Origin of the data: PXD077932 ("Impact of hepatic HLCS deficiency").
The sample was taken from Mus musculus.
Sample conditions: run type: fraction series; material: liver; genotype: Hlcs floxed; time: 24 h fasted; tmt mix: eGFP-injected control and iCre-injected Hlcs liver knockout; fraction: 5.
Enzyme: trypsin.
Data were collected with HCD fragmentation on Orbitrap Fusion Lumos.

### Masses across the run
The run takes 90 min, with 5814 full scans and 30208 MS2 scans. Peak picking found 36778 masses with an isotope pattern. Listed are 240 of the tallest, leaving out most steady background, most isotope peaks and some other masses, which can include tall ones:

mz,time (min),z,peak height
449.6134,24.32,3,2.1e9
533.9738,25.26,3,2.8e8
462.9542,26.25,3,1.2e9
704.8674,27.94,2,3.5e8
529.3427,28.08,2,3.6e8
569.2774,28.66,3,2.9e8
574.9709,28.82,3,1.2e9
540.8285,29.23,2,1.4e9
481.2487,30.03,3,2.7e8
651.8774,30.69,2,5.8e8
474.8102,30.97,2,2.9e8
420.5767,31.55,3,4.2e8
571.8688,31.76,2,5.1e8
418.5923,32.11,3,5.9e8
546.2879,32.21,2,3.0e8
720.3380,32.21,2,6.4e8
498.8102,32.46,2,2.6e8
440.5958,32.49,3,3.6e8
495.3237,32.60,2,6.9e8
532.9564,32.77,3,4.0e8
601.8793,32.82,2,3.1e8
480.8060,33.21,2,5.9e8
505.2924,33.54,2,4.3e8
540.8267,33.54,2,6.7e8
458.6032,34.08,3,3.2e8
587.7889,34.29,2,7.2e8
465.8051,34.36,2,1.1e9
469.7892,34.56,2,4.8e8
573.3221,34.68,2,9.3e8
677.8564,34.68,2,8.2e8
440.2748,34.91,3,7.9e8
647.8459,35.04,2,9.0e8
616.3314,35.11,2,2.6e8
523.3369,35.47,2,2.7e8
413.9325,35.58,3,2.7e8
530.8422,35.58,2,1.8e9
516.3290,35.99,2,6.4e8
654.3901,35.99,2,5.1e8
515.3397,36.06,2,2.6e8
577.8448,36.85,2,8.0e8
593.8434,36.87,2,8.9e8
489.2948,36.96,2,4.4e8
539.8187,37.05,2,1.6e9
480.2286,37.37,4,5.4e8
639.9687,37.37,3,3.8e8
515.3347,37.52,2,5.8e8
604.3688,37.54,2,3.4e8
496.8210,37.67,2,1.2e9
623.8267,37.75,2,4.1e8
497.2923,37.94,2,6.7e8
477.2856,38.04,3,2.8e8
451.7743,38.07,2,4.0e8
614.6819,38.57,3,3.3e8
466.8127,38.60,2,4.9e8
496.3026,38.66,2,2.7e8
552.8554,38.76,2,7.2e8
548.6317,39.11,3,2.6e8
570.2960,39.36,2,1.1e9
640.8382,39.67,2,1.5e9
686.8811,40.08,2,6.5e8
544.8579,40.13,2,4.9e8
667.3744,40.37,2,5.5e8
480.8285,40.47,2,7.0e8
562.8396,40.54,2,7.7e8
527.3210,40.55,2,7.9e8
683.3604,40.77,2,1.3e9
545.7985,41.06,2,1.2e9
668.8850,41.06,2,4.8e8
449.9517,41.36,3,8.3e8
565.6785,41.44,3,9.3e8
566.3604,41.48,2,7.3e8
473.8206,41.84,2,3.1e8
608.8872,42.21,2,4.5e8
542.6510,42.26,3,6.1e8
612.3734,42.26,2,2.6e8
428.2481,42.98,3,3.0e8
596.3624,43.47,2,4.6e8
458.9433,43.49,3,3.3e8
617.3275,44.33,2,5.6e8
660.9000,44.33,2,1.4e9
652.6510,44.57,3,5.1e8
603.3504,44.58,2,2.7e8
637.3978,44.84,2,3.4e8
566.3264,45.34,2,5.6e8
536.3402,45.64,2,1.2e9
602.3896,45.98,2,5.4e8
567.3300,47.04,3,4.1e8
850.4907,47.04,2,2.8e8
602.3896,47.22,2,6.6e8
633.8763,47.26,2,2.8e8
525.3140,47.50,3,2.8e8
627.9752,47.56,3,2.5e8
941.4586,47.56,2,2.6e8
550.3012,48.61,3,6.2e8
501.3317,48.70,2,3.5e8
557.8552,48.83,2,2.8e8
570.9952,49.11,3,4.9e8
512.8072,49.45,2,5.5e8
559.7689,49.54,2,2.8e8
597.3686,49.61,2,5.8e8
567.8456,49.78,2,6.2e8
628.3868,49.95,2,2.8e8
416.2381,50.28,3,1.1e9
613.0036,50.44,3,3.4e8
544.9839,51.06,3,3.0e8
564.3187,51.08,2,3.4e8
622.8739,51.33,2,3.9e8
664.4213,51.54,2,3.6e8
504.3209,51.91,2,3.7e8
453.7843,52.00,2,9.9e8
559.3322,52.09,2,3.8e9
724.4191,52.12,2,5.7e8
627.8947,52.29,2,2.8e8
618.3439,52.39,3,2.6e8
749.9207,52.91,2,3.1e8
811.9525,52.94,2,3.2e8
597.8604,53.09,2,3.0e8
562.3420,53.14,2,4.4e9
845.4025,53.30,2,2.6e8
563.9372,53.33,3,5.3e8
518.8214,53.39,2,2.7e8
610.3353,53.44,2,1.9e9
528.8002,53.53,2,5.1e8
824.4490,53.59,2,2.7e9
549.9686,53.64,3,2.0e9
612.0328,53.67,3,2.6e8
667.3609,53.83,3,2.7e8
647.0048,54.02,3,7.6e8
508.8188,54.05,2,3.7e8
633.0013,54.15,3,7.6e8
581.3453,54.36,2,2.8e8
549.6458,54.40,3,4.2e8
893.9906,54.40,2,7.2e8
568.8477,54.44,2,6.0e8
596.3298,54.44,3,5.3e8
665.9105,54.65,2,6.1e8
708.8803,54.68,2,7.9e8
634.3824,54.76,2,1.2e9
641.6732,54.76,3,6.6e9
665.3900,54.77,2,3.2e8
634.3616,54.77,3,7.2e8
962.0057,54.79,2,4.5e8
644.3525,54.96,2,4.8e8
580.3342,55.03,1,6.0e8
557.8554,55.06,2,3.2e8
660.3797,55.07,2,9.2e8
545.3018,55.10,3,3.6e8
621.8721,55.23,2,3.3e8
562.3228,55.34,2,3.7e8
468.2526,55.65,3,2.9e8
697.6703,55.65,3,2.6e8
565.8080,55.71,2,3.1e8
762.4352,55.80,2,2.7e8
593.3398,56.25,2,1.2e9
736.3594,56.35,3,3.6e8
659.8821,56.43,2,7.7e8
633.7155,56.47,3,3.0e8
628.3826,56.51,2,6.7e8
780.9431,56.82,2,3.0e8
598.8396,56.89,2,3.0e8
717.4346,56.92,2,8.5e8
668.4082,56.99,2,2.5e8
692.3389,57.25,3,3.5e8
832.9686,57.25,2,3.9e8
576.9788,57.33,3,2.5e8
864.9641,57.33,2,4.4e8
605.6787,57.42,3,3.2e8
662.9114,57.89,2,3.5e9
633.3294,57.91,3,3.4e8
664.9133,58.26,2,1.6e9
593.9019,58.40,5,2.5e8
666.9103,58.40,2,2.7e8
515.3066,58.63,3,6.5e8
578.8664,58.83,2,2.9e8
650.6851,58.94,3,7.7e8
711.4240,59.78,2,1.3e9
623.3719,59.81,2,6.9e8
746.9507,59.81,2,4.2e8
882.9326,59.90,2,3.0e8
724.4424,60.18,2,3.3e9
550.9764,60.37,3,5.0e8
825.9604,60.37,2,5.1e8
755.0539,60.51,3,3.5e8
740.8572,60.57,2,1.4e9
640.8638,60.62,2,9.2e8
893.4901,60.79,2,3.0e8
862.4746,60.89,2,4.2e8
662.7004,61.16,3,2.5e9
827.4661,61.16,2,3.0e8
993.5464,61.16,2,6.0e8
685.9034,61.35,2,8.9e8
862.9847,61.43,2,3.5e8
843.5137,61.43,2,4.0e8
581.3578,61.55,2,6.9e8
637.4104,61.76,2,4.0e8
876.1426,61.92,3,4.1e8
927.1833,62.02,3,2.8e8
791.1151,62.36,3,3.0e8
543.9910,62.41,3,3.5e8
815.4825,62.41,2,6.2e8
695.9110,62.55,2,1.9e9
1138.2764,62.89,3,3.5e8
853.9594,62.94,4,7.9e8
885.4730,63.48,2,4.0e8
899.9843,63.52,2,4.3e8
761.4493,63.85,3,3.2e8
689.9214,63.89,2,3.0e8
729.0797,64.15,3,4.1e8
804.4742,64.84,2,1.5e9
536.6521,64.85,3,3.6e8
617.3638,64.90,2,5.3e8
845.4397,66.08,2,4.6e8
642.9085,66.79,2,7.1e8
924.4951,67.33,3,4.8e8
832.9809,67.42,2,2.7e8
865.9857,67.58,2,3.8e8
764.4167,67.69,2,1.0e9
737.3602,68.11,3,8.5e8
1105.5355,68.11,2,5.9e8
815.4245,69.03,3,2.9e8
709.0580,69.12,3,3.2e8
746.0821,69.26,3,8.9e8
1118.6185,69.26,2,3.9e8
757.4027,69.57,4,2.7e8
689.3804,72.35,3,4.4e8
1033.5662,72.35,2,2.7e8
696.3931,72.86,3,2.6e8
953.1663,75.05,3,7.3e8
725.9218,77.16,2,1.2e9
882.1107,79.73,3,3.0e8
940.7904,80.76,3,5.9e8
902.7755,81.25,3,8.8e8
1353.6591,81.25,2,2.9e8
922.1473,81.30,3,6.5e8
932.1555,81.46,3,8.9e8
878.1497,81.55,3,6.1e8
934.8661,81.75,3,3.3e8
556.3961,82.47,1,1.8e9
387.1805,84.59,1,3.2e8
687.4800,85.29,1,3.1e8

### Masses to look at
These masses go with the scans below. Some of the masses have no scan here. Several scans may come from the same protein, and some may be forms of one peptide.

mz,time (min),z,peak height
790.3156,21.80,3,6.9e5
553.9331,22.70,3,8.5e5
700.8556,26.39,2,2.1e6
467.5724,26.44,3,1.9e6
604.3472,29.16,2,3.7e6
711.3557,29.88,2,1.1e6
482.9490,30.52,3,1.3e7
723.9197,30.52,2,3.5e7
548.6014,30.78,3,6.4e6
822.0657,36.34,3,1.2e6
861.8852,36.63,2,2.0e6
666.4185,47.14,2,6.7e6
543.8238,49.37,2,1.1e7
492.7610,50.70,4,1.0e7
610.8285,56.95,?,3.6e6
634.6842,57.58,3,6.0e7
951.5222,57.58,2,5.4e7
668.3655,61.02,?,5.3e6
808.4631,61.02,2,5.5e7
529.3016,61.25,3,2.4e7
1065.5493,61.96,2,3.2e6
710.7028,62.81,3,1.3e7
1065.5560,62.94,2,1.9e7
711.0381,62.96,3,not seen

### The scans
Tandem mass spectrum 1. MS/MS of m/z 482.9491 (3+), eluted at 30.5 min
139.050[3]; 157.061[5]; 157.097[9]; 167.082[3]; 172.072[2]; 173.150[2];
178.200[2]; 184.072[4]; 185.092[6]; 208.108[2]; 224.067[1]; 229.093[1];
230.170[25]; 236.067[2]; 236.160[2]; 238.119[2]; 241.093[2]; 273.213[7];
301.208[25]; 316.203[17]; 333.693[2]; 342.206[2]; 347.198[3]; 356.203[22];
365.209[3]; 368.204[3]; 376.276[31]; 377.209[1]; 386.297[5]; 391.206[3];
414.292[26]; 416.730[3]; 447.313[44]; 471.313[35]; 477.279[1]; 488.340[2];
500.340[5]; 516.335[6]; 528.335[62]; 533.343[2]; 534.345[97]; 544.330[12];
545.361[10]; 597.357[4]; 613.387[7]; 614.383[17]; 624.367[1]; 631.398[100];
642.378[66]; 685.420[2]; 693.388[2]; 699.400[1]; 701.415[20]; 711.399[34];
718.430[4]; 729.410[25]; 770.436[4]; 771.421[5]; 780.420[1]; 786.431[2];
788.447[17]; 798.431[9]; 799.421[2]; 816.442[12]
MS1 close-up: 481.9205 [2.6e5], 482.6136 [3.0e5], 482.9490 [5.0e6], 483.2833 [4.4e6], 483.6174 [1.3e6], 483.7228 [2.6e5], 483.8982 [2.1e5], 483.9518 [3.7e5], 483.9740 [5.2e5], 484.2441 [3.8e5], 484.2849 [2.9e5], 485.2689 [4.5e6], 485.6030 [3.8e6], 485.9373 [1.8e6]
Ions assigned: 376.276: y1 | 447.313: y2 | 534.345: y3 | 631.398: y4 | 316.203: y4^2+ | 718.430: y5 | 301.208: b1 | 414.292: b2 | 471.313: b3 | 528.335: b4 | 642.378: b5 | 729.410: b6 | 816.442: b7 | 516.335: y3-18 | 613.387: y4-18 | 624.367: b5-18 | 711.399: b6-18 | 798.431: b7-18 | 799.421: b7-17 | 273.213: a1 | 386.297: a2 | 500.340: a4 | 614.383: a5 | 701.415: a6 | 788.447: a7 | 157.097: internal SP-28 | 167.082: internal SP-18 | 172.072: internal GN | 185.092: internal SP | 229.093: internal GGN | 230.170: tag ion
Suggested sequence: [+229.1629]-ALGGNSSPSAK[+229.1629]
Certainty: 99%
Alternatives: none
From: Large ribosomal subunit protein P2 (Rplp2, P99027)

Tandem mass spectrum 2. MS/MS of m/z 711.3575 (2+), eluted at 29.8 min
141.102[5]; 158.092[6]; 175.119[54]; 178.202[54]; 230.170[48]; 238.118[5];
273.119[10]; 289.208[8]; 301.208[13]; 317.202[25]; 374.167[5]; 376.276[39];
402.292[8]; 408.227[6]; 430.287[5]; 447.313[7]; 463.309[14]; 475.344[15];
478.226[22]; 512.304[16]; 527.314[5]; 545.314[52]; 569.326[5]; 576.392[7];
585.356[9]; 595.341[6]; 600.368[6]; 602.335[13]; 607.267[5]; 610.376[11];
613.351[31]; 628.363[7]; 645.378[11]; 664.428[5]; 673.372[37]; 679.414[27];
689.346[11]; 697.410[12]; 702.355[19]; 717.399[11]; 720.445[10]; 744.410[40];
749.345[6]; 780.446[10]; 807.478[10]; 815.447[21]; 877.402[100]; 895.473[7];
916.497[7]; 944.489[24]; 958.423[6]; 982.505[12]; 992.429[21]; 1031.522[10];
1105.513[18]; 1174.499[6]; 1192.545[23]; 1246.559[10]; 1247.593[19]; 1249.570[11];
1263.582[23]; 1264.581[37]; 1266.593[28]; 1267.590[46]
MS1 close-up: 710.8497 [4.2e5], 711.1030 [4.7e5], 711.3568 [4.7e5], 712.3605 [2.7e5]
Ions assigned: 175.119: y1 | 478.226: y4 | 607.267: y5 | 749.345: y7 | 877.402: y9 | 992.429: y10 | 1105.513: y11 | 317.202: b1 | 430.287: b2 | 545.314: b3 | 602.335: b4 | 673.372: b5 | 744.410: b6 | 815.447: b7 | 944.489: b8 | 1031.522: b9 | 1247.593: b11 | 158.092: y1-17 | 273.119: y2-17 | 374.167: y3-17 | 289.208: a1 | 402.292: a2 | 645.378: a5 | 916.497: a8 | 702.355: p-18^2+ | 230.170: tag ion
Suggested sequence: [+229.1629]-SLDGAAAESTDR
Certainty: 99%
Alternatives: none
From: a variant or close relative of Protein 4.1 (Epb41, P48193)

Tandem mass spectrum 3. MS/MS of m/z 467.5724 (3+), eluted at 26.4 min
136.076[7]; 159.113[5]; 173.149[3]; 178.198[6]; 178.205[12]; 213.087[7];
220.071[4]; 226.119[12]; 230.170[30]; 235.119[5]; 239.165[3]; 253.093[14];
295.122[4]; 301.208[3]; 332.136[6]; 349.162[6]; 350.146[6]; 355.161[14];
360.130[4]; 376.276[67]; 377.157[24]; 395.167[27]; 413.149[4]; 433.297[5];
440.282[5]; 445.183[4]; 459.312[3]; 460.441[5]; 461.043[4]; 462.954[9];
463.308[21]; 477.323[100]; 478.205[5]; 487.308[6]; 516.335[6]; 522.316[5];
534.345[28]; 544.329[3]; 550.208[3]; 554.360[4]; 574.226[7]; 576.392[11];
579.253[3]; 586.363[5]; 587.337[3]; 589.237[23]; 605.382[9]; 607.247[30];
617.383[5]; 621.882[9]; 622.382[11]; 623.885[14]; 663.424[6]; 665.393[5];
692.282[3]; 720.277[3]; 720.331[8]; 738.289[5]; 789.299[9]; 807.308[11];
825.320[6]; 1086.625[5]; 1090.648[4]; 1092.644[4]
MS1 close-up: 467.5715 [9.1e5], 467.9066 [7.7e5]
Ions assigned: 376.276: y1 | 477.323: y2 | 239.165: y2^2+ | 576.392: y3 | 663.424: y4 | 395.167: b3 | 607.247: b5 | 738.289: b6 | 825.320: b7 | 459.312: y2-18 | 377.157: b3-18 | 589.237: b5-18 | 295.122: b5-18^2+ | 720.277: b6-18 | 807.308: b7-18 | 579.253: a5 | 213.087: internal PD | 235.119: internal HP | 350.146: internal HPD | 478.205: internal QHPD | 230.170: tag ion
Suggested sequence: EQHPDMSVTK[+229.1629]
Certainty: 99%
Alternatives: none
From: Protein 4.1 (Epb41, P48193) (or a close relative)

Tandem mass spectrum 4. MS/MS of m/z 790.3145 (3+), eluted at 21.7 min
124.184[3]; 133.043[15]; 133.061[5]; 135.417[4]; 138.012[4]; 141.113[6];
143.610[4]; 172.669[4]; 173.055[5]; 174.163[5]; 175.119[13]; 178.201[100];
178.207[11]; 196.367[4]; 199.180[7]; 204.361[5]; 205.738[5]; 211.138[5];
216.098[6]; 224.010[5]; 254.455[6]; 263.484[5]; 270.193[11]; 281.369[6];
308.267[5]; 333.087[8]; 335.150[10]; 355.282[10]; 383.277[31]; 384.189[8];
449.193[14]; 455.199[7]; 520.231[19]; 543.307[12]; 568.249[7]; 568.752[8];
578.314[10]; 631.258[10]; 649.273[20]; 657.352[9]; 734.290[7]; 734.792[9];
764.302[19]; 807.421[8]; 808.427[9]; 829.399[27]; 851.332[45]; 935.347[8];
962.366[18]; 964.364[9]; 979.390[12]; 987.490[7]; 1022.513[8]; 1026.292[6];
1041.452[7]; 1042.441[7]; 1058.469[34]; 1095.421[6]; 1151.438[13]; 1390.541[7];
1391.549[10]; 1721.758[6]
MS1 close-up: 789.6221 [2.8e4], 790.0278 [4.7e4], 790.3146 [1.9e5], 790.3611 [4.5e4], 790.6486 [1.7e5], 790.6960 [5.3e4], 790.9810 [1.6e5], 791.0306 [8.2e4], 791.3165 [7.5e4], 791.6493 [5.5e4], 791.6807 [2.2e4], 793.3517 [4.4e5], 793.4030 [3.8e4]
Ions assigned: 175.119: y1 | 335.150: y2 | 449.193: y3 | 520.231: y4 | 649.273: y5 | 764.302: y6 | 851.332: y7 | 979.390: y8 | 1151.438: y10 | 270.193: b2 | 383.277: b3 | 543.307: b4 | 657.352: b5 | 829.399: b7 | 1058.469: b9 | 1390.541: b12 | 631.258: y5-18 | 962.366: y8-17 | 1041.452: b9-17 | 355.282: a3 | 173.055: internal GD | 216.098: internal QS | 333.087: internal DC[+57.0215]G | 133.043: imm C(cam) | 1391.549: b12 iso1
Suggested sequence: RLLC[+57.0215]NGDNDC[+57.0215]GDQSDEANC[+57.0215]R
Certainty: 99%
Alternatives: none
From: Complement component C8 beta chain (C8b, Q8BH35)

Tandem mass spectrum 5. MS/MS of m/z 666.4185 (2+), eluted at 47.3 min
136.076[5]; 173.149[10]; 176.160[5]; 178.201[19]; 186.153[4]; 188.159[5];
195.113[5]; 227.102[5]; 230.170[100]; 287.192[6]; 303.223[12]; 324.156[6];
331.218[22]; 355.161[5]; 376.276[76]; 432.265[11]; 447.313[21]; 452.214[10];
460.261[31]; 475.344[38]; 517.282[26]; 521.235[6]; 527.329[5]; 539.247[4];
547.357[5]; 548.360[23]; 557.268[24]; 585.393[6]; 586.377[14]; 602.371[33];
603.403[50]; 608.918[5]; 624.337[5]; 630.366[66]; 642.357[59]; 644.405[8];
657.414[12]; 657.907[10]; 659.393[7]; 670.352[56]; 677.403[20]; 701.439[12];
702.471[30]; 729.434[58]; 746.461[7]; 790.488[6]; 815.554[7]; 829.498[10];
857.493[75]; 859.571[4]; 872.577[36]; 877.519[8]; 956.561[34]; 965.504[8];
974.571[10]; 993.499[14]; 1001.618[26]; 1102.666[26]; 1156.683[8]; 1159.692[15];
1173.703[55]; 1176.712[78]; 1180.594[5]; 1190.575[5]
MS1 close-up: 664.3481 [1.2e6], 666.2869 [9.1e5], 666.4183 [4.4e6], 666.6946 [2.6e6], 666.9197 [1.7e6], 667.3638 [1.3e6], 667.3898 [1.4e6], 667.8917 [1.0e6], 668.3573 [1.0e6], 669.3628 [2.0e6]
Ions assigned: 376.276: y1 | 475.344: y2 | 603.403: y3 | 702.471: y4 | 815.554: y5 | 872.577: y6 | 1001.618: y7 | 331.218: b1 | 460.261: b2 | 517.282: b3 | 630.366: b4 | 729.434: b5 | 857.493: b6 | 956.561: b7 | 585.393: y3-18 | 586.377: y3-17 | 303.223: a1 | 432.265: a2 | 602.371: a4 | 701.439: a5 | 829.498: a6 | 657.414: p-18^2+ | 657.907: p-17^2+ | 230.170: tag ion
Suggested sequence: [+229.1629]-TEGLVQVK[+229.1629]
Certainty: 99%
Alternatives: none
From: Complement factor I (Cfi, Q61129)

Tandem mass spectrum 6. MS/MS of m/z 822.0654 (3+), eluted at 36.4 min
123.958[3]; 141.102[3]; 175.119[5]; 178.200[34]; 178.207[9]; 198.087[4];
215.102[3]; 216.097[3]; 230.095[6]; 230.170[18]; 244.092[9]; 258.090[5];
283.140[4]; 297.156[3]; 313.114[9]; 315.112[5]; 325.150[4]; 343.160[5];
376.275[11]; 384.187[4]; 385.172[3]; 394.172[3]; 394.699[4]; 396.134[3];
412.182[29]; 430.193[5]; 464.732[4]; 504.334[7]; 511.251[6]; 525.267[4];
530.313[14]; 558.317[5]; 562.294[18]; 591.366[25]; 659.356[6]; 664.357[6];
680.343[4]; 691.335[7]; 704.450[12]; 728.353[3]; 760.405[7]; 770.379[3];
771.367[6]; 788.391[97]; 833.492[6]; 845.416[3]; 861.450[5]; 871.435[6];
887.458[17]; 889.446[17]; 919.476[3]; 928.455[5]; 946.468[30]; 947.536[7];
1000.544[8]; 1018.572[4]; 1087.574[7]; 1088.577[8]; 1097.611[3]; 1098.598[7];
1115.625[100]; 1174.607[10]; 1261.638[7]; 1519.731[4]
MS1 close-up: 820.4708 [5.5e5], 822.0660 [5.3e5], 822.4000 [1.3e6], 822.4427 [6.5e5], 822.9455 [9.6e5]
Ions assigned: 175.119: y1 | 562.294: y6 | 691.335: y7 | 887.458: y9 | 1000.544: y10 | 1087.574: y11 | 1174.607: y12 | 1261.638: y13 | 530.313: b3 | 659.356: b4 | 788.391: b5 | 394.699: b5^2+ | 889.446: b6 | 946.468: b7 | 771.367: b5-17 | 871.435: b6-18 | 928.455: b7-18 | 464.732: b7-18^2+ | 760.405: a5 | 861.450: a6 | 198.087: internal GTG-18 | 216.097: internal GTG | 315.112: internal GPC[+57.0215] | 385.172: internal ETGP | 230.170: tag ion | 1088.577: y11 iso1
Suggested sequence: K[+229.1629]GDEETGPC[+57.0215]SSSLVPEGTGATR
Certainty: 95%
Alternatives: none
From: Lipopolysaccharide-responsive and beige-like anchor protein (Lrba, Q9ESE1)

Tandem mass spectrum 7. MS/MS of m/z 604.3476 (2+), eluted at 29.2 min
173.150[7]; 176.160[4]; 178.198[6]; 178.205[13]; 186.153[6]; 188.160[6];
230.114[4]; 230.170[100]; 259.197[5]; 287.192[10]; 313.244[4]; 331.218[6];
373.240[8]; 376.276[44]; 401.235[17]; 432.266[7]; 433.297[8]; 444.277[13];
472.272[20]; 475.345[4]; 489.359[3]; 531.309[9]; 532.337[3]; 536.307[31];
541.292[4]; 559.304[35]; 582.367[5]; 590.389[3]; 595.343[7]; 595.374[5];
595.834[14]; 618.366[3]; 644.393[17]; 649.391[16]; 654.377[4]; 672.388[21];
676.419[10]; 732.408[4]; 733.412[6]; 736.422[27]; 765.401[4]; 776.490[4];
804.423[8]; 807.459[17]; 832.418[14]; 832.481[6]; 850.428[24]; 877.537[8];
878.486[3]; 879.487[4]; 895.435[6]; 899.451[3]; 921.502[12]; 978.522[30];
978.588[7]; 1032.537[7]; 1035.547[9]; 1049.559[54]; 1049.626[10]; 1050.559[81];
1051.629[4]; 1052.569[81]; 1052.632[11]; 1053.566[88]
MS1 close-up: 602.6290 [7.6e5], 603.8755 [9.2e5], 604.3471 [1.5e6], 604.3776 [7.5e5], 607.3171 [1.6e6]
Ions assigned: 376.276: y1 | 536.307: y2 | 649.391: y3 | 736.422: y4 | 807.459: y5 | 921.502: y6 | 287.192: b1 | 401.235: b2 | 472.272: b3 | 559.304: b4 | 672.388: b5 | 832.418: b6 | 541.292: b4-18 | 654.377: b5-18 | 259.197: a1 | 373.240: a2 | 444.277: a3 | 531.309: a4 | 644.393: a5 | 804.423: a6 | 595.343: p-18^2+ | 595.834: p-17^2+ | 230.170: tag ion
Suggested sequence: [+229.1629]-GNASLC[+57.0215]K[+229.1629]
Certainty: 99%
Alternatives: none
From: Complement factor I (Cfi, Q61129)

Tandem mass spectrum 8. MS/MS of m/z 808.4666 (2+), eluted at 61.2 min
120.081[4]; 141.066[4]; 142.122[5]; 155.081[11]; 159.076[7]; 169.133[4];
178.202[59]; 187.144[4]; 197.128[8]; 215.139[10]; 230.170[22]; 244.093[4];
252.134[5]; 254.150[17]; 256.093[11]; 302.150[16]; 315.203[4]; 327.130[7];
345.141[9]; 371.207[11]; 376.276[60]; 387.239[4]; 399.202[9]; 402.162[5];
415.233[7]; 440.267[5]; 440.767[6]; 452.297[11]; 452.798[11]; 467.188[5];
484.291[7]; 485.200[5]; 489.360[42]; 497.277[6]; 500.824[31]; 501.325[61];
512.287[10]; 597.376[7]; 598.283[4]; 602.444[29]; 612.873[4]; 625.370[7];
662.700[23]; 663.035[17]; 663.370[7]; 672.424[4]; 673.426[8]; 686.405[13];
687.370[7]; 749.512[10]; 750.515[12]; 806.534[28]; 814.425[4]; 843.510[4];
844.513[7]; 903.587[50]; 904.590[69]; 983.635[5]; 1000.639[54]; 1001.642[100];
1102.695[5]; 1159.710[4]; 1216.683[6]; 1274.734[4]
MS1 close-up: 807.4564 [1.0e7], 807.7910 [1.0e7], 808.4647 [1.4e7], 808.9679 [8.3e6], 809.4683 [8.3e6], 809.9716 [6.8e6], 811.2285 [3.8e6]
Ions assigned: 376.276: y1 | 489.360: y2 | 602.444: y3 | 749.512: y4 | 806.534: y5 | 903.587: y6 | 1000.639: y7 | 500.824: y7^2+ | 215.139: b2 | 197.128: b2-18 | 254.150: b3-18 | 598.283: b7-18 | 187.144: a2 | 244.093: internal GAD | 252.134: internal PPG | 302.150: internal PGF | 345.141: internal TGAD | 399.202: internal PPGF | 415.233: internal PGFL | 512.287: internal PPGFL | 625.370: internal PPGFLL | 120.081: imm F | 230.170: tag ion
Suggested sequence: LTGADGTPPGFLLK[+229.1629]
Certainty: 99%
Alternatives: none
From: Mitochondrial 2-oxoglutarate/malate carrier protein (Slc25a11, Q9CR62)

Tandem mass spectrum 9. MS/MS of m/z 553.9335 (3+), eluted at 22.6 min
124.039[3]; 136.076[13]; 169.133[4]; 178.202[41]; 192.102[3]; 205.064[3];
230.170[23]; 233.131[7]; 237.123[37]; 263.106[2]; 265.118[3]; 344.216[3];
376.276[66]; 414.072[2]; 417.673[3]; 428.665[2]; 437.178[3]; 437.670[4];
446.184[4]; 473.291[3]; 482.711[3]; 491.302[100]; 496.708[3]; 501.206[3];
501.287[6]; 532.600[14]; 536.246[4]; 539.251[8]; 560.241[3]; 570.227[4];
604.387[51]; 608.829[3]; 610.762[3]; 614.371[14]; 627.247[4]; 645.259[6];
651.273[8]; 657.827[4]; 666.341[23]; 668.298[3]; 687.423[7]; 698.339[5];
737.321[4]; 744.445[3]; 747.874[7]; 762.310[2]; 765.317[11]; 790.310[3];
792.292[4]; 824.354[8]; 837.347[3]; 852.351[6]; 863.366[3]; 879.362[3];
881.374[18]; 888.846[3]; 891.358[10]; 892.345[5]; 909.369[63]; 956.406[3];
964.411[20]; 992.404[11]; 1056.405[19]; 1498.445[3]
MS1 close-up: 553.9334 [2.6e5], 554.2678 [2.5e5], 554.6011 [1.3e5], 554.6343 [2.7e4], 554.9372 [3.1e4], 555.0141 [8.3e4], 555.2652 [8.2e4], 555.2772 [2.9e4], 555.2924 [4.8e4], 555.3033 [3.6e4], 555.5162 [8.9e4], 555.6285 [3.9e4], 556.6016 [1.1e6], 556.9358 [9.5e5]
Ions assigned: 376.276: y1 | 491.302: y2 | 604.387: y3 | 698.339: y10^2+ | 265.118: b2 | 536.246: b4 | 651.273: b5 | 765.317: b6 | 852.351: b7 | 909.369: b8 | 1056.405: b9 | 473.291: y2-18 | 687.423: y4-64 | 744.445: y5-64 | 666.341: y10-64^2+ | 417.673: b7-18^2+ | 891.358: b8-18 | 892.345: b8-17 | 446.184: b8-18^2+ | 992.404: b9-64 | 237.123: a2 | 737.321: a6 | 824.354: a7 | 881.374: a8 | 532.600: p-64^3+ | 205.064: internal GM[+15.9949] | 501.206: internal DRDN | 136.076: imm Y | 230.170: tag ion
Suggested sequence: TYDRDNSGM[+15.9949]IDK[+229.1629]
Certainty: 99%
Alternatives: none
From: Programmed cell death protein 6 (Pdcd6, P12815)

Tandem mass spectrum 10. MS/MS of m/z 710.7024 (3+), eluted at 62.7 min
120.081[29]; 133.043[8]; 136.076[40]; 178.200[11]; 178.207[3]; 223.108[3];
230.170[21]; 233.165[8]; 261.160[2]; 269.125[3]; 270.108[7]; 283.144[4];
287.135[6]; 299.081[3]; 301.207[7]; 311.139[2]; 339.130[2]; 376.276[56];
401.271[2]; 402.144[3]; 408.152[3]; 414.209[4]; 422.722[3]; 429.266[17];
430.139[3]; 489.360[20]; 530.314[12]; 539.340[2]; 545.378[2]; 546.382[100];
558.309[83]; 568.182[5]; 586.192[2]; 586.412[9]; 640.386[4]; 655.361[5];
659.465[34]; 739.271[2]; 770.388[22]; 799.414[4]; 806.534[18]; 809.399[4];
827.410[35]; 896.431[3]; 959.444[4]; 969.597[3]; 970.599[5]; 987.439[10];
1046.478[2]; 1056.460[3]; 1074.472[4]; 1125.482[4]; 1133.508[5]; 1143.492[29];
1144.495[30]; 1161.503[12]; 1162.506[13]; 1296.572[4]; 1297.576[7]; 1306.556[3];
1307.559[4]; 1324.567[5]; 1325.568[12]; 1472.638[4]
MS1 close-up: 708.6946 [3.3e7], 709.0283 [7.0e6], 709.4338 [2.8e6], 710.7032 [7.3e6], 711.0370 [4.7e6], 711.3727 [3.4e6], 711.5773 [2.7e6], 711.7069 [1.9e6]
Ions assigned: 376.276: y1 | 489.360: y2 | 546.382: y3 | 659.465: y4 | 806.534: y5 | 969.597: y6 | 301.207: b1 | 429.266: b2 | 558.309: b3 | 655.361: b4 | 770.388: b5 | 827.410: b6 | 987.439: b7 | 1074.472: b8 | 1161.503: b9 | 1324.567: b10 | 809.399: b6-18 | 1056.460: b8-18 | 1143.492: b9-18 | 1306.556: b10-18 | 401.271: a2 | 530.314: a3 | 799.414: a6 | 959.444: a7 | 1046.478: a8 | 1133.508: a9 | 1296.572: a10 | 233.165: internal FL-28 | 261.160: internal FL | 270.108: internal PN[+0.9840]G | 283.144: internal YF-28 | 311.139: internal YF | 430.139: internal PN[+0.9840]GC[+57.0215] | 120.081: imm F | 133.043: imm C(cam) | 136.076: imm Y | 230.170: tag ion | 1144.495: b9-18 iso1 | 1162.506: b9 iso1 | 1297.576: a10 iso1 | 1307.559: b10-18 iso1
Suggested sequence: [+229.1629]-AQEPN[+0.9840]GC[+57.0215]SSYFLGIK[+229.1629]
Certainty: 99%
Alternatives: none
From: Group XIIB secretory phospholipase A2-like protein (Pla2g12b, Q99P27)

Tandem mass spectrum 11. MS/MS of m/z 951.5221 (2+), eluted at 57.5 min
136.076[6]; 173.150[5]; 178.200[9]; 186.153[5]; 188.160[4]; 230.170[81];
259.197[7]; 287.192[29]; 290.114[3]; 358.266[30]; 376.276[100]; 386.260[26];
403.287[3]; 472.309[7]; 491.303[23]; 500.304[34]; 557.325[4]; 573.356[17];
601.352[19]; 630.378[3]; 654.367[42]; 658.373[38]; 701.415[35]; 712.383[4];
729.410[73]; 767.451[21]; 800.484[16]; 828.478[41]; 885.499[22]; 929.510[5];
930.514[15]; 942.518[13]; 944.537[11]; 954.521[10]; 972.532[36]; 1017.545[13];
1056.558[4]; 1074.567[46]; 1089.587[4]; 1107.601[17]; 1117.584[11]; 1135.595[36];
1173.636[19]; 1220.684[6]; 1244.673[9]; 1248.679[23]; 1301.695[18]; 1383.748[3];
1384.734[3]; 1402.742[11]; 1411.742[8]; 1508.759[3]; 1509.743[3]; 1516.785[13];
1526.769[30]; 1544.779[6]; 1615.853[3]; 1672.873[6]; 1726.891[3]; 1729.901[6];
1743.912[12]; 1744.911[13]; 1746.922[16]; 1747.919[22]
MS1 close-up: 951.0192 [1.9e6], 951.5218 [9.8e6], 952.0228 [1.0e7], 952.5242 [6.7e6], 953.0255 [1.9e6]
Ions assigned: 376.276: y1 | 491.303: y2 | 654.367: y3 | 767.451: y4 | 930.514: y5 | 1017.545: y6 | 1074.567: y7 | 1173.636: y8 | 1244.673: y9 | 1301.695: y10 | 1402.742: y11 | 1516.785: y12 | 1615.853: y13 | 287.192: b1 | 386.260: b2 | 500.304: b3 | 601.352: b4 | 658.373: b5 | 729.410: b6 | 828.478: b7 | 885.499: b8 | 972.532: b9 | 1135.595: b10 | 1248.679: b11 | 1411.742: b12 | 1526.769: b13 | 1056.558: y7-18 | 1384.734: y11-18 | 712.383: b6-17 | 954.521: b9-18 | 1117.584: b10-18 | 1508.759: b13-18 | 1509.743: b13-17 | 259.197: a1 | 358.266: a2 | 472.309: a3 | 573.356: a4 | 630.378: a5 | 701.415: a6 | 800.484: a7 | 944.537: a9 | 1107.601: a10 | 1220.684: a11 | 1383.748: a12 | 942.518: p-18^2+ | 136.076: imm Y | 230.170: tag ion
Suggested sequence: [+229.1629]-GVNTGAVGSYIYDK[+229.1629]
Certainty: 99%
Alternatives: none
From: Cysteine-rich protein 2 (Crip2, Q9DCT8)

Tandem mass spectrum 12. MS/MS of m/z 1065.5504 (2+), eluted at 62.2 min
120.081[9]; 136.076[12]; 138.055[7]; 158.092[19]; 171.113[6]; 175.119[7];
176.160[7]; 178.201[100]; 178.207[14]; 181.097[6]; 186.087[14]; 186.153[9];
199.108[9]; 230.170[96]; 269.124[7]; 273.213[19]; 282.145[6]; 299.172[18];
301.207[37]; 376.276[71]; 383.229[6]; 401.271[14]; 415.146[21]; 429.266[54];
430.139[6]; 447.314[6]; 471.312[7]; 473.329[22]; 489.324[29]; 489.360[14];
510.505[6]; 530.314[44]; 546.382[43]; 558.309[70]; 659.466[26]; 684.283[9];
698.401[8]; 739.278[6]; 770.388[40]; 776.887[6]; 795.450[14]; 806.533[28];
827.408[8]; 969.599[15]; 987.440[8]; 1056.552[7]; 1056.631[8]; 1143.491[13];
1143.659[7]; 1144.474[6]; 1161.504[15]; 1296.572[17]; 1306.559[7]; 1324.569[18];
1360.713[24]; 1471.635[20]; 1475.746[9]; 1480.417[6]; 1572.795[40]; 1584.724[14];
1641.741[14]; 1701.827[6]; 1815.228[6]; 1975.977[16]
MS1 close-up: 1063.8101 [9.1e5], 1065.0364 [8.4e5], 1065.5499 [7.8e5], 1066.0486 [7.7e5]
Same neutral mass as scan 10, in a different charge state. Shared peaks include scan 10's b9, b10, y1, y2, y3, y4, y5 and y6.
Ions assigned: 376.276: y1 | 489.360: y2 | 546.382: y3 | 659.466: y4 | 806.533: y5 | 969.599: y6 | 1056.631: y7 | 1143.659: y8 | 1360.713: y10 | 1475.746: y11 | 1572.795: y12 | 1701.827: y13 | 301.207: b1 | 429.266: b2 | 558.309: b3 | 770.388: b5 | 827.408: b6 | 987.440: b7 | 1161.504: b9 | 1324.569: b10 | 1471.635: b11 | 1584.724: b12 | 1641.741: b13 | 1143.491: b9-18 | 1144.474: b9-17 | 1306.559: b10-18 | 273.213: a1 | 401.271: a2 | 530.314: a3 | 1296.572: a10 | 1056.552: p-18^2+ | 171.113: internal LG | 430.139: internal PN[+0.9840]GC[+57.0215] | 120.081: imm F | 136.076: imm Y | 230.170: tag ion
Suggested sequence: [+229.1629]-AQEPN[+0.9840]GC[+57.0215]SSYFLGIK[+229.1629]
Certainty: 99%
Alternatives: none
From: Group XIIB secretory phospholipase A2-like protein (Pla2g12b, Q99P27)

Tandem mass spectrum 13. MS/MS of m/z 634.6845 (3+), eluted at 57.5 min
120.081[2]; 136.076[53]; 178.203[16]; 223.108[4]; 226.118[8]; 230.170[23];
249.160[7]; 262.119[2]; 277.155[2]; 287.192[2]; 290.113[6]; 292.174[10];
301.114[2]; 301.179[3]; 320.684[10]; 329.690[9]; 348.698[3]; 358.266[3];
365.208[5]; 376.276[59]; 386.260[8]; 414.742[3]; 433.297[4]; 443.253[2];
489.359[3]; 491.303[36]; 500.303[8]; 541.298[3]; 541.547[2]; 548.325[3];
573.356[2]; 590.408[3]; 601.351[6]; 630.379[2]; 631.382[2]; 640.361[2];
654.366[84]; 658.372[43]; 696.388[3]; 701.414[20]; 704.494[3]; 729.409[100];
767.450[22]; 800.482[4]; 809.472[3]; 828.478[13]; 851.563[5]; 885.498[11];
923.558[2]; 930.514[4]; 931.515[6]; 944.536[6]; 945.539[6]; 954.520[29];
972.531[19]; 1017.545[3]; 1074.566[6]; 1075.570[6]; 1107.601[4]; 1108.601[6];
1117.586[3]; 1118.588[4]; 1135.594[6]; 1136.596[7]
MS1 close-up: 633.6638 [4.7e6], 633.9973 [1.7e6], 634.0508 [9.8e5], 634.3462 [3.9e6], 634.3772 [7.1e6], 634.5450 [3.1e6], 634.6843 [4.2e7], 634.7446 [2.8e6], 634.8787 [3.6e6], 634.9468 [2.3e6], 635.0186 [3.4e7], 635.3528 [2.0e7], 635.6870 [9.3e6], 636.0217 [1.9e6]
The same neutral mass as scan 11, in a different charge state and at about the same time. Shared peaks include scan 11's b10, y1, y2, y3, y4, y5, y6 and y7.
Ions assigned: 376.276: y1 | 491.303: y2 | 654.366: y3 | 767.450: y4 | 930.514: y5 | 1017.545: y6 | 1074.566: y7 | 287.192: b1 | 386.260: b2 | 500.303: b3 | 601.351: b4 | 658.372: b5 | 729.409: b6 | 828.478: b7 | 885.498: b8 | 972.531: b9 | 1135.594: b10 | 640.361: b5-18 | 954.520: b9-18 | 1117.586: b10-18 | 358.266: a2 | 573.356: a4 | 630.379: a5 | 701.414: a6 | 800.482: a7 | 944.536: a9 | 1107.601: a10 | 249.160: internal YI-28 | 277.155: internal YI | 136.076: imm Y | 230.170: tag ion | 945.539: a9 iso1 | 1075.570: y7 iso1 | 1136.596: b10 iso1
Suggested sequence: [+229.1629]-GVNTGAVGSYIYDK[+229.1629]
Certainty: 99%
Alternatives: none
From: Cysteine-rich protein 2 (Crip2, Q9DCT8)

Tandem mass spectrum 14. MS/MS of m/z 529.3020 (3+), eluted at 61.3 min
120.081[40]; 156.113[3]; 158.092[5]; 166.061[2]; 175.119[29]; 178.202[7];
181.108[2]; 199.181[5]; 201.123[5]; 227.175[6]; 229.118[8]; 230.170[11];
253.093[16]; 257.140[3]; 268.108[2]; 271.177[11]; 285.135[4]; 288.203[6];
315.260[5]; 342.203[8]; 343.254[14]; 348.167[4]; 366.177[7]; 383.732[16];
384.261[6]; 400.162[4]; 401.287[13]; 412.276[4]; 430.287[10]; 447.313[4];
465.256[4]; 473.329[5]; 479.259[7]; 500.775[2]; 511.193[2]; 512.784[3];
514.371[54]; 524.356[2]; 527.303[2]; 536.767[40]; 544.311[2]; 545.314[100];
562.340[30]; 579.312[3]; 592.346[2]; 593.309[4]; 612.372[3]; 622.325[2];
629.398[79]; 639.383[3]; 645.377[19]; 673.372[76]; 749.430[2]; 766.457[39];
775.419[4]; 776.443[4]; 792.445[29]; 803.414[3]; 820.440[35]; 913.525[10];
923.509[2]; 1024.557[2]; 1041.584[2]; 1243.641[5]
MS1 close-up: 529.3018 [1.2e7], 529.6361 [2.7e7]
Ions assigned: 175.119: y1 | 288.203: y2 | 401.287: y3 | 514.371: y4 | 629.398: y5 | 766.457: y6 | 383.732: y6^2+ | 913.525: y7 | 1041.584: y8 | 1243.641: y10 | 622.325: y10^2+ | 343.254: b1 | 430.287: b2 | 545.314: b3 | 673.372: b4 | 820.440: b5 | 536.767: b7^2+ | 593.309: b8^2+ | 158.092: y1-17 | 271.177: y2-17 | 384.261: y3-17 | 612.372: y5-17 | 749.430: y6-17 | 1024.557: y8-17 | 512.784: y8-17^2+ | 412.276: b2-18 | 527.303: b3-18 | 803.414: b5-17 | 315.260: a1 | 645.377: a4 | 792.445: a5 | 199.181: internal IL-28 | 201.123: internal DI-28 | 227.175: internal IL | 229.118: internal DI | 253.093: internal HD | 257.140: internal FH-28 | 285.135: internal FH | 342.203: internal DIL | 366.177: internal HDI | 400.162: internal FHD | 479.259: internal HDIL | 120.081: imm F | 230.170: tag ion
Suggested sequence: [+229.1629]-LSDQFHDILIR
Certainty: 99%
Alternatives: none
From: Programmed cell death protein 6 (Pdcd6, P12815)

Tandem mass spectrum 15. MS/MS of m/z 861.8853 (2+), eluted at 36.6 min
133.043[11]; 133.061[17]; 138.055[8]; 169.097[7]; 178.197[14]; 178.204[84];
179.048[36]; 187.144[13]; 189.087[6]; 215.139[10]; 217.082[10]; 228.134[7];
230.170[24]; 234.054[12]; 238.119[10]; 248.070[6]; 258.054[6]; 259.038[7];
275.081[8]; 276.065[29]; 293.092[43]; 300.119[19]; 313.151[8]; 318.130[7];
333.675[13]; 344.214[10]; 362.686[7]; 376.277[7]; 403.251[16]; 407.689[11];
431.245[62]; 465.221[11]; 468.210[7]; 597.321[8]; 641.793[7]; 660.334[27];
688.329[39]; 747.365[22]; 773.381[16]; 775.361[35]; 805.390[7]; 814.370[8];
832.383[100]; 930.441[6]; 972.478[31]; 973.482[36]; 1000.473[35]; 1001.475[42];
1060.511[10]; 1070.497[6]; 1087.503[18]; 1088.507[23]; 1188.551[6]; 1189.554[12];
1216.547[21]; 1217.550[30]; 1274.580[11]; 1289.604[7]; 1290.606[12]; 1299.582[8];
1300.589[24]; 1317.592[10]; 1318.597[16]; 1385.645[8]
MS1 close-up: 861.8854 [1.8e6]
Ions assigned: 179.048: y1 | 293.092: y2 | 344.214: b2 | 431.245: b3 | 688.329: b5 | 775.361: b6 | 832.383: b7 | 1000.473: b9 | 1087.503: b10 | 1216.547: b11 | 1317.592: b12 | 275.081: y2-18 | 276.065: y2-17 | 814.370: b7-18 | 1299.582: b12-18 | 403.251: a3 | 660.334: a5 | 747.365: a6 | 972.478: a9 | 1188.551: a11 | 1289.604: a12 | 300.119: internal SET-18 | 313.151: internal SGPA | 318.130: internal SET | 133.043: imm C(cam) | 230.170: tag ion | 973.482: a9 iso1 | 1001.475: b9 iso1 | 1088.507: b10 iso1 | 1217.550: b11 iso1 | 1318.597: b12 iso1
Suggested sequence: [+229.1629]-GGSPC[+57.0215]SGPASETLNC[+57.0215]
Certainty: 99%
Alternatives: none
From: Complement component C8 beta chain (C8b, Q8BH35)

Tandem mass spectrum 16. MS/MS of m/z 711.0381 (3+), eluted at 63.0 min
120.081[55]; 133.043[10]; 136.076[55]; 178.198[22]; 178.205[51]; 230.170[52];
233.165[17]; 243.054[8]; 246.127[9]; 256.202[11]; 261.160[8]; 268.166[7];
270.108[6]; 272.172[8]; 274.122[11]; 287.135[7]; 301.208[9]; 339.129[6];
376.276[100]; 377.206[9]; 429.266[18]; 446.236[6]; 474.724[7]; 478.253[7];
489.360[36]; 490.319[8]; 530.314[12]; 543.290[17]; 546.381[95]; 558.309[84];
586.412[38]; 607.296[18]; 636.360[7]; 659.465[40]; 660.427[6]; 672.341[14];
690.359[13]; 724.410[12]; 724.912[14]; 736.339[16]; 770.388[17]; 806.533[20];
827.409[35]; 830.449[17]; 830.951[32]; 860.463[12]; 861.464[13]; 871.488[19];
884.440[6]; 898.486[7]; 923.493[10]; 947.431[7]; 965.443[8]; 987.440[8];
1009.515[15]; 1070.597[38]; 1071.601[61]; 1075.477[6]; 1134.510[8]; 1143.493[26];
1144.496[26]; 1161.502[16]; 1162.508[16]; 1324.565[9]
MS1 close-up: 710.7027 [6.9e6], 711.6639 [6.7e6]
Ions assigned: 376.276: y1 | 489.360: y2 | 546.381: y3 | 659.465: y4 | 806.533: y5 | 301.208: b1 | 429.266: b2 | 558.309: b3 | 770.388: b5 | 827.409: b6 | 987.440: b7 | 1161.502: b9 | 1324.565: b10 | 672.341: y10-17^2+ | 1143.493: b9-18 | 530.314: a3 | 233.165: internal FL-28 | 261.160: internal FL | 270.108: internal PN[+0.9840]G | 120.081: imm F | 133.043: imm C(cam) | 136.076: imm Y | 230.170: tag ion | 1144.496: b9-18 iso1 | 1162.508: b9 iso1
Suggested sequence: [+229.1629]-AQEPN[+0.9840]GC[+57.0215]SSYFLGIK[+229.1629] as its M+1 isotope
Certainty: 90%
Alternatives: none
From: Group XIIB secretory phospholipase A2-like protein (Pla2g12b, Q99P27)

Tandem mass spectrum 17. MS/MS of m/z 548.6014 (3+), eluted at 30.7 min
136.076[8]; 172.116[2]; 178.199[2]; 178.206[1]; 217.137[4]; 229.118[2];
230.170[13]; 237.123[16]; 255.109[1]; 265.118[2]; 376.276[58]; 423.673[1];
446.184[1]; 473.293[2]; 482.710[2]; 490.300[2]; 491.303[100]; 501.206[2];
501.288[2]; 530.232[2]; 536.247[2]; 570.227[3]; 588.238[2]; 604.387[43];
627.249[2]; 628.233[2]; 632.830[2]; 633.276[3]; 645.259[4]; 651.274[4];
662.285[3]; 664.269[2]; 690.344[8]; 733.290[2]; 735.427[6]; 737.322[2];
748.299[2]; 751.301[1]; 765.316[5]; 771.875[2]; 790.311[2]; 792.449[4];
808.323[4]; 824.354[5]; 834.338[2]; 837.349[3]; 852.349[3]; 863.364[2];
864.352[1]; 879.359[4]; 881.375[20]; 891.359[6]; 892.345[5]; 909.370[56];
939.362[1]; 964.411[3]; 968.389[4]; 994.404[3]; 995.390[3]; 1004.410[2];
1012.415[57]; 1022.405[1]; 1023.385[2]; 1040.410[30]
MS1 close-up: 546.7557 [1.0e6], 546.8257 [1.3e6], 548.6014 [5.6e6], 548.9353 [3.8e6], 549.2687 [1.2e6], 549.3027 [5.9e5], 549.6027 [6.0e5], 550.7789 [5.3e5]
Compared with scan 9, the neutral mass is about 16.00 Da lighter. Recurring here: that scan's b4, b5, b6, b7, b8, y1, y2 and y3. Moved by the same mass, divided by the ion's charge: that scan's b9 to 1040.410, y10^2+ to 690.344.
Ions assigned: 376.276: y1 | 491.303: y2 | 604.387: y3 | 735.427: y4 | 792.449: y5 | 632.830: y9^2+ | 690.344: y10^2+ | 771.875: y11^2+ | 265.118: b2 | 536.247: b4 | 651.274: b5 | 765.316: b6 | 852.349: b7 | 909.370: b8 | 1040.410: b9 | 473.293: y2-18 | 834.338: b7-18 | 891.359: b8-18 | 892.345: b8-17 | 446.184: b8-18^2+ | 1022.405: b9-18 | 1023.385: b9-17 | 237.123: a2 | 737.322: a6 | 824.354: a7 | 881.375: a8 | 1012.415: a9 | 229.118: internal ID | 501.206: internal DRDN | 136.076: imm Y | 230.170: tag ion
Suggested sequence: TYDRDNSGMIDK[+229.1629]
Certainty: 99%
Alternatives: none
From: Programmed cell death protein 6 (Pdcd6, P12815)

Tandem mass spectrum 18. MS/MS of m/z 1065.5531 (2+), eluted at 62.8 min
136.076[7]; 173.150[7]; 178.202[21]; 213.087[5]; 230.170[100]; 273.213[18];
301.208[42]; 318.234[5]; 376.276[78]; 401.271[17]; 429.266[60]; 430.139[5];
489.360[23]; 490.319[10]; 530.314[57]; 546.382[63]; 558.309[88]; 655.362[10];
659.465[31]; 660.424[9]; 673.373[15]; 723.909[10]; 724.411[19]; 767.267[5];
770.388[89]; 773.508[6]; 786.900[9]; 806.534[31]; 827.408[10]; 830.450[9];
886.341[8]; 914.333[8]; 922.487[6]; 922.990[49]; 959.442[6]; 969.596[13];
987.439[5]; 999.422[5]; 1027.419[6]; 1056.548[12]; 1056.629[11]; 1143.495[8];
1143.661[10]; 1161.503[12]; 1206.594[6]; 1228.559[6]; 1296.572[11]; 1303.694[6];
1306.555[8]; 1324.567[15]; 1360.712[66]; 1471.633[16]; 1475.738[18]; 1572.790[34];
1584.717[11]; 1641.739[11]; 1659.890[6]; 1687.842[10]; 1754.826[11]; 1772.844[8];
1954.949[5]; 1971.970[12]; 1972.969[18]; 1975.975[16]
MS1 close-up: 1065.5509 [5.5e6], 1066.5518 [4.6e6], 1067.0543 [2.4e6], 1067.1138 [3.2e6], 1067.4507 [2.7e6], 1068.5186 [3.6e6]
Same precursor as scan 12. The peaks in common include scan 12's y4, y5, y6, y7, y8, y10, y11 and y12.
Ions assigned: 376.276: y1 | 489.360: y2 | 546.382: y3 | 659.465: y4 | 806.534: y5 | 969.596: y6 | 1056.629: y7 | 1143.661: y8 | 1303.694: y9 | 1360.712: y10 | 1475.738: y11 | 1572.790: y12 | 786.900: y12^2+ | 301.208: b1 | 429.266: b2 | 558.309: b3 | 655.362: b4 | 770.388: b5 | 827.408: b6 | 987.439: b7 | 1161.503: b9 | 1324.567: b10 | 1471.633: b11 | 1584.717: b12 | 1641.739: b13 | 1754.826: b14 | 1143.495: b9-18 | 1306.555: b10-18 | 273.213: a1 | 401.271: a2 | 530.314: a3 | 959.442: a7 | 1296.572: a10 | 1056.548: p-18^2+ | 213.087: internal PN[+0.9840] | 430.139: internal PN[+0.9840]GC[+57.0215] | 136.076: imm Y | 230.170: tag ion
Suggested sequence: [+229.1629]-AQEPN[+0.9840]GC[+57.0215]SSYFLGIK[+229.1629]
Certainty: 99%
Alternatives: none
From: Group XIIB secretory phospholipase A2-like protein (Pla2g12b, Q99P27)

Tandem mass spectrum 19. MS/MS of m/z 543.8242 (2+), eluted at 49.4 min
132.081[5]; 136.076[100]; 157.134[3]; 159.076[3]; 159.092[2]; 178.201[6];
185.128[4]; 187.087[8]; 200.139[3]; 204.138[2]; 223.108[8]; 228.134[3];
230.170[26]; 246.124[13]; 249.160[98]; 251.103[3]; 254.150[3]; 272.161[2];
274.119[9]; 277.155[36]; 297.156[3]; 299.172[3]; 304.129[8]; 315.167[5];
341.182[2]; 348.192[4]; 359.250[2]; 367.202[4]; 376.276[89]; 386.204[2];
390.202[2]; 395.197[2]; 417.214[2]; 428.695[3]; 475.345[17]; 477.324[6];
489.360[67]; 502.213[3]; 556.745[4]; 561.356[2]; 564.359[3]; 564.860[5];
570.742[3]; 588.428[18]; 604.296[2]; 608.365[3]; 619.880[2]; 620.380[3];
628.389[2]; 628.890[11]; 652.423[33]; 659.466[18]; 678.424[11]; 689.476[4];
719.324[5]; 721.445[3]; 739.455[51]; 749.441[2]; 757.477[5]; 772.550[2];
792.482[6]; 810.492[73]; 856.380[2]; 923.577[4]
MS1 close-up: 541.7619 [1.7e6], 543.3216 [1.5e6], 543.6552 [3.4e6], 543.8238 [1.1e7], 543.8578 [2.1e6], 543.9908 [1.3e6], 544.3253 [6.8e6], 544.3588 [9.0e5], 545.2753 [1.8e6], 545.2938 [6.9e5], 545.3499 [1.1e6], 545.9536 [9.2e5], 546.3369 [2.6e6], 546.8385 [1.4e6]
Ions assigned: 376.276: y1 | 489.360: y2 | 652.423: y3 | 739.455: y4 | 810.492: y5 | 923.577: y6 | 277.155: b2 | 348.192: b3 | 359.250: y1-17 | 721.445: y4-18 | 792.482: y5-18 | 417.214: b4-18 | 249.160: a2 | 157.134: internal LA-28 | 159.076: internal AS | 185.128: internal LA | 223.108: internal SY-28 | 251.103: internal SY | 254.150: internal LAS-18 | 272.161: internal LAS | 136.076: imm Y | 230.170: tag ion
Suggested sequence: YLASYLK[+229.1629]
Certainty: 99%
Alternatives: none
From: Retinol dehydrogenase 16 (Rdh16, O54909)

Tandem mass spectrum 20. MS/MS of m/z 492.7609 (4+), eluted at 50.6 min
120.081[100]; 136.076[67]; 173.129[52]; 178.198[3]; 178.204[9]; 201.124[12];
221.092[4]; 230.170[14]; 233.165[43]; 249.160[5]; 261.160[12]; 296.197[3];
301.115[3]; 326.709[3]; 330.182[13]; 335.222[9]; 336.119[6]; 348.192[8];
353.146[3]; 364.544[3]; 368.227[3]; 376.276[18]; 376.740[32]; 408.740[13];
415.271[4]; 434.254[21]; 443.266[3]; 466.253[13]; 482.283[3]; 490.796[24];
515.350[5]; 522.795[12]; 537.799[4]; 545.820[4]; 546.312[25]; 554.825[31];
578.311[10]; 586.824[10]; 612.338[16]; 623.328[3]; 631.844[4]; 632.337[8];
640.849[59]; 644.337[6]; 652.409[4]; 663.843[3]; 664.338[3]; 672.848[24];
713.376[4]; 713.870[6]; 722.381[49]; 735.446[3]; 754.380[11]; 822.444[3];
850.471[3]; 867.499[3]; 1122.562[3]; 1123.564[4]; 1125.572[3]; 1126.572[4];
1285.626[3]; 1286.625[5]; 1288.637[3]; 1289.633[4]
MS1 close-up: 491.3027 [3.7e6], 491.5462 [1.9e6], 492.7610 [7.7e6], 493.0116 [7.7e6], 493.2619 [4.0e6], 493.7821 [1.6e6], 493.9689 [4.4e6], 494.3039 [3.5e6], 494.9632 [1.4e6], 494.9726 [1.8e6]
Ions assigned: 376.276: y1 | 335.222: y3^2+ | 408.740: y4^2+ | 466.253: y5^2+ | 522.795: y6^2+ | 586.824: y7^2+ | 644.337: y8^2+ | 672.848: y9^2+ | 754.380: y10^2+ | 261.160: b2 | 348.192: b3 | 515.350: y2-17 | 652.409: y3-17 | 326.709: y3-17^2+ | 376.740: y4-64^2+ | 867.499: y5-64 | 434.254: y5-64^2+ | 490.796: y6-64^2+ | 554.825: y7-64^2+ | 578.311: y7-17^2+ | 612.338: y8-64^2+ | 640.849: y9-64^2+ | 663.843: y9-18^2+ | 664.338: y9-17^2+ | 722.381: y10-64^2+ | 330.182: b3-18 | 443.266: b4-18 | 233.165: a2 | 173.129: internal LS-28 | 201.124: internal LS | 221.092: internal YG | 301.115: internal GDQ | 336.119: internal YGD | 120.081: imm F | 136.076: imm Y | 230.170: tag ion
Suggested sequence: FLSLYGDQLDM[+15.9949]HRK[+229.1629]
Certainty: 99%
Alternatives: none
From: Isochorismatase domain-containing protein 1 (Isoc1, Q91V64)

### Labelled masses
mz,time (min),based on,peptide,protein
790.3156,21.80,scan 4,RLLC[+57.0215]NGDNDC[+57.0215]GDQSDEANC[+57.0215]R,C8b
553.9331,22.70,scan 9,TYDRDNSGM[+15.9949]IDK[+229.1629],Pdcd6
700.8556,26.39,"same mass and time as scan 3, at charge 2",EQHPDMSVTK[+229.1629],Epb41 (or a close relative)
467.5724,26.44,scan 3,EQHPDMSVTK[+229.1629],Epb41 (or a close relative)
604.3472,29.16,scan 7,[+229.1629]-GNASLC[+57.0215]K[+229.1629],Cfi
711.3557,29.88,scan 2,[+229.1629]-SLDGAAAESTDR,a variant or close relative of Epb41
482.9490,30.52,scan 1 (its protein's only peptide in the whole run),[+229.1629]-ALGGNSSPSAK[+229.1629],Rplp2 (rests on one peptide)
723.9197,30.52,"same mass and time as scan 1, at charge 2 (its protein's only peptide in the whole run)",[+229.1629]-ALGGNSSPSAK[+229.1629],Rplp2 (rests on one peptide)
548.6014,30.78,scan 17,TYDRDNSGMIDK[+229.1629],Pdcd6
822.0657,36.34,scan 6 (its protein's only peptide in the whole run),K[+229.1629]GDEETGPC[+57.0215]SSSLVPEGTGATR,Lrba (rests on one peptide)
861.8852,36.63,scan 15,[+229.1629]-GGSPC[+57.0215]SGPASETLNC[+57.0215],C8b
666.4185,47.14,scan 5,[+229.1629]-TEGLVQVK[+229.1629],Cfi
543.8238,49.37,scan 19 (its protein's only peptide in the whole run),YLASYLK[+229.1629],Rdh16 (rests on one peptide)
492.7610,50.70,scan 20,FLSLYGDQLDM[+15.9949]HRK[+229.1629],Isoc1
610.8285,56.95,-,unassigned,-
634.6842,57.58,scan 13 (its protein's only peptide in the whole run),[+229.1629]-GVNTGAVGSYIYDK[+229.1629],Crip2 (rests on one peptide)
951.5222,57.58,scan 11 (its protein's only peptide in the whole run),[+229.1629]-GVNTGAVGSYIYDK[+229.1629],Crip2 (rests on one peptide)
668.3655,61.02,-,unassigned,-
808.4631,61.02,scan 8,LTGADGTPPGFLLK[+229.1629],Slc25a11
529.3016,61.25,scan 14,[+229.1629]-LSDQFHDILIR,Pdcd6
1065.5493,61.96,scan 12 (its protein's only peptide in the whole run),[+229.1629]-AQEPN[+0.9840]GC[+57.0215]SSYFLGIK[+229.1629],Pla2g12b (rests on one peptide)
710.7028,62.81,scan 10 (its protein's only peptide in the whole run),[+229.1629]-AQEPN[+0.9840]GC[+57.0215]SSYFLGIK[+229.1629],Pla2g12b (rests on one peptide)
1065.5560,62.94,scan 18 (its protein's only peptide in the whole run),[+229.1629]-AQEPN[+0.9840]GC[+57.0215]SSYFLGIK[+229.1629],Pla2g12b (rests on one peptide)
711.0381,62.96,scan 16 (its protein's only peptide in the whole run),[+229.1629]-AQEPN[+0.9840]GC[+57.0215]SSYFLGIK[+229.1629] as its M+1 isotope,Pla2g12b (rests on one peptide)

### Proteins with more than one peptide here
- Scans 2 and 3: 2 peptides of Protein 4.1 (Epb41, P48193) or of its close relatives.
- Scans 4 and 15: 2 peptides of Complement component C8 beta chain (C8b, Q8BH35). These scans cover residues 136-155 and 575-589 of its 589 residues.
- Scans 5 and 7: 2 peptides of Complement factor I (Cfi, Q61129). These scans cover residues 126-133 and 266-272 of its 603 residues.
- Scans 9, 14 and 17: 2 peptides of Programmed cell death protein 6 (Pdcd6, P12815). These scans cover residues 101-112 and 126-136 of its 191 residues.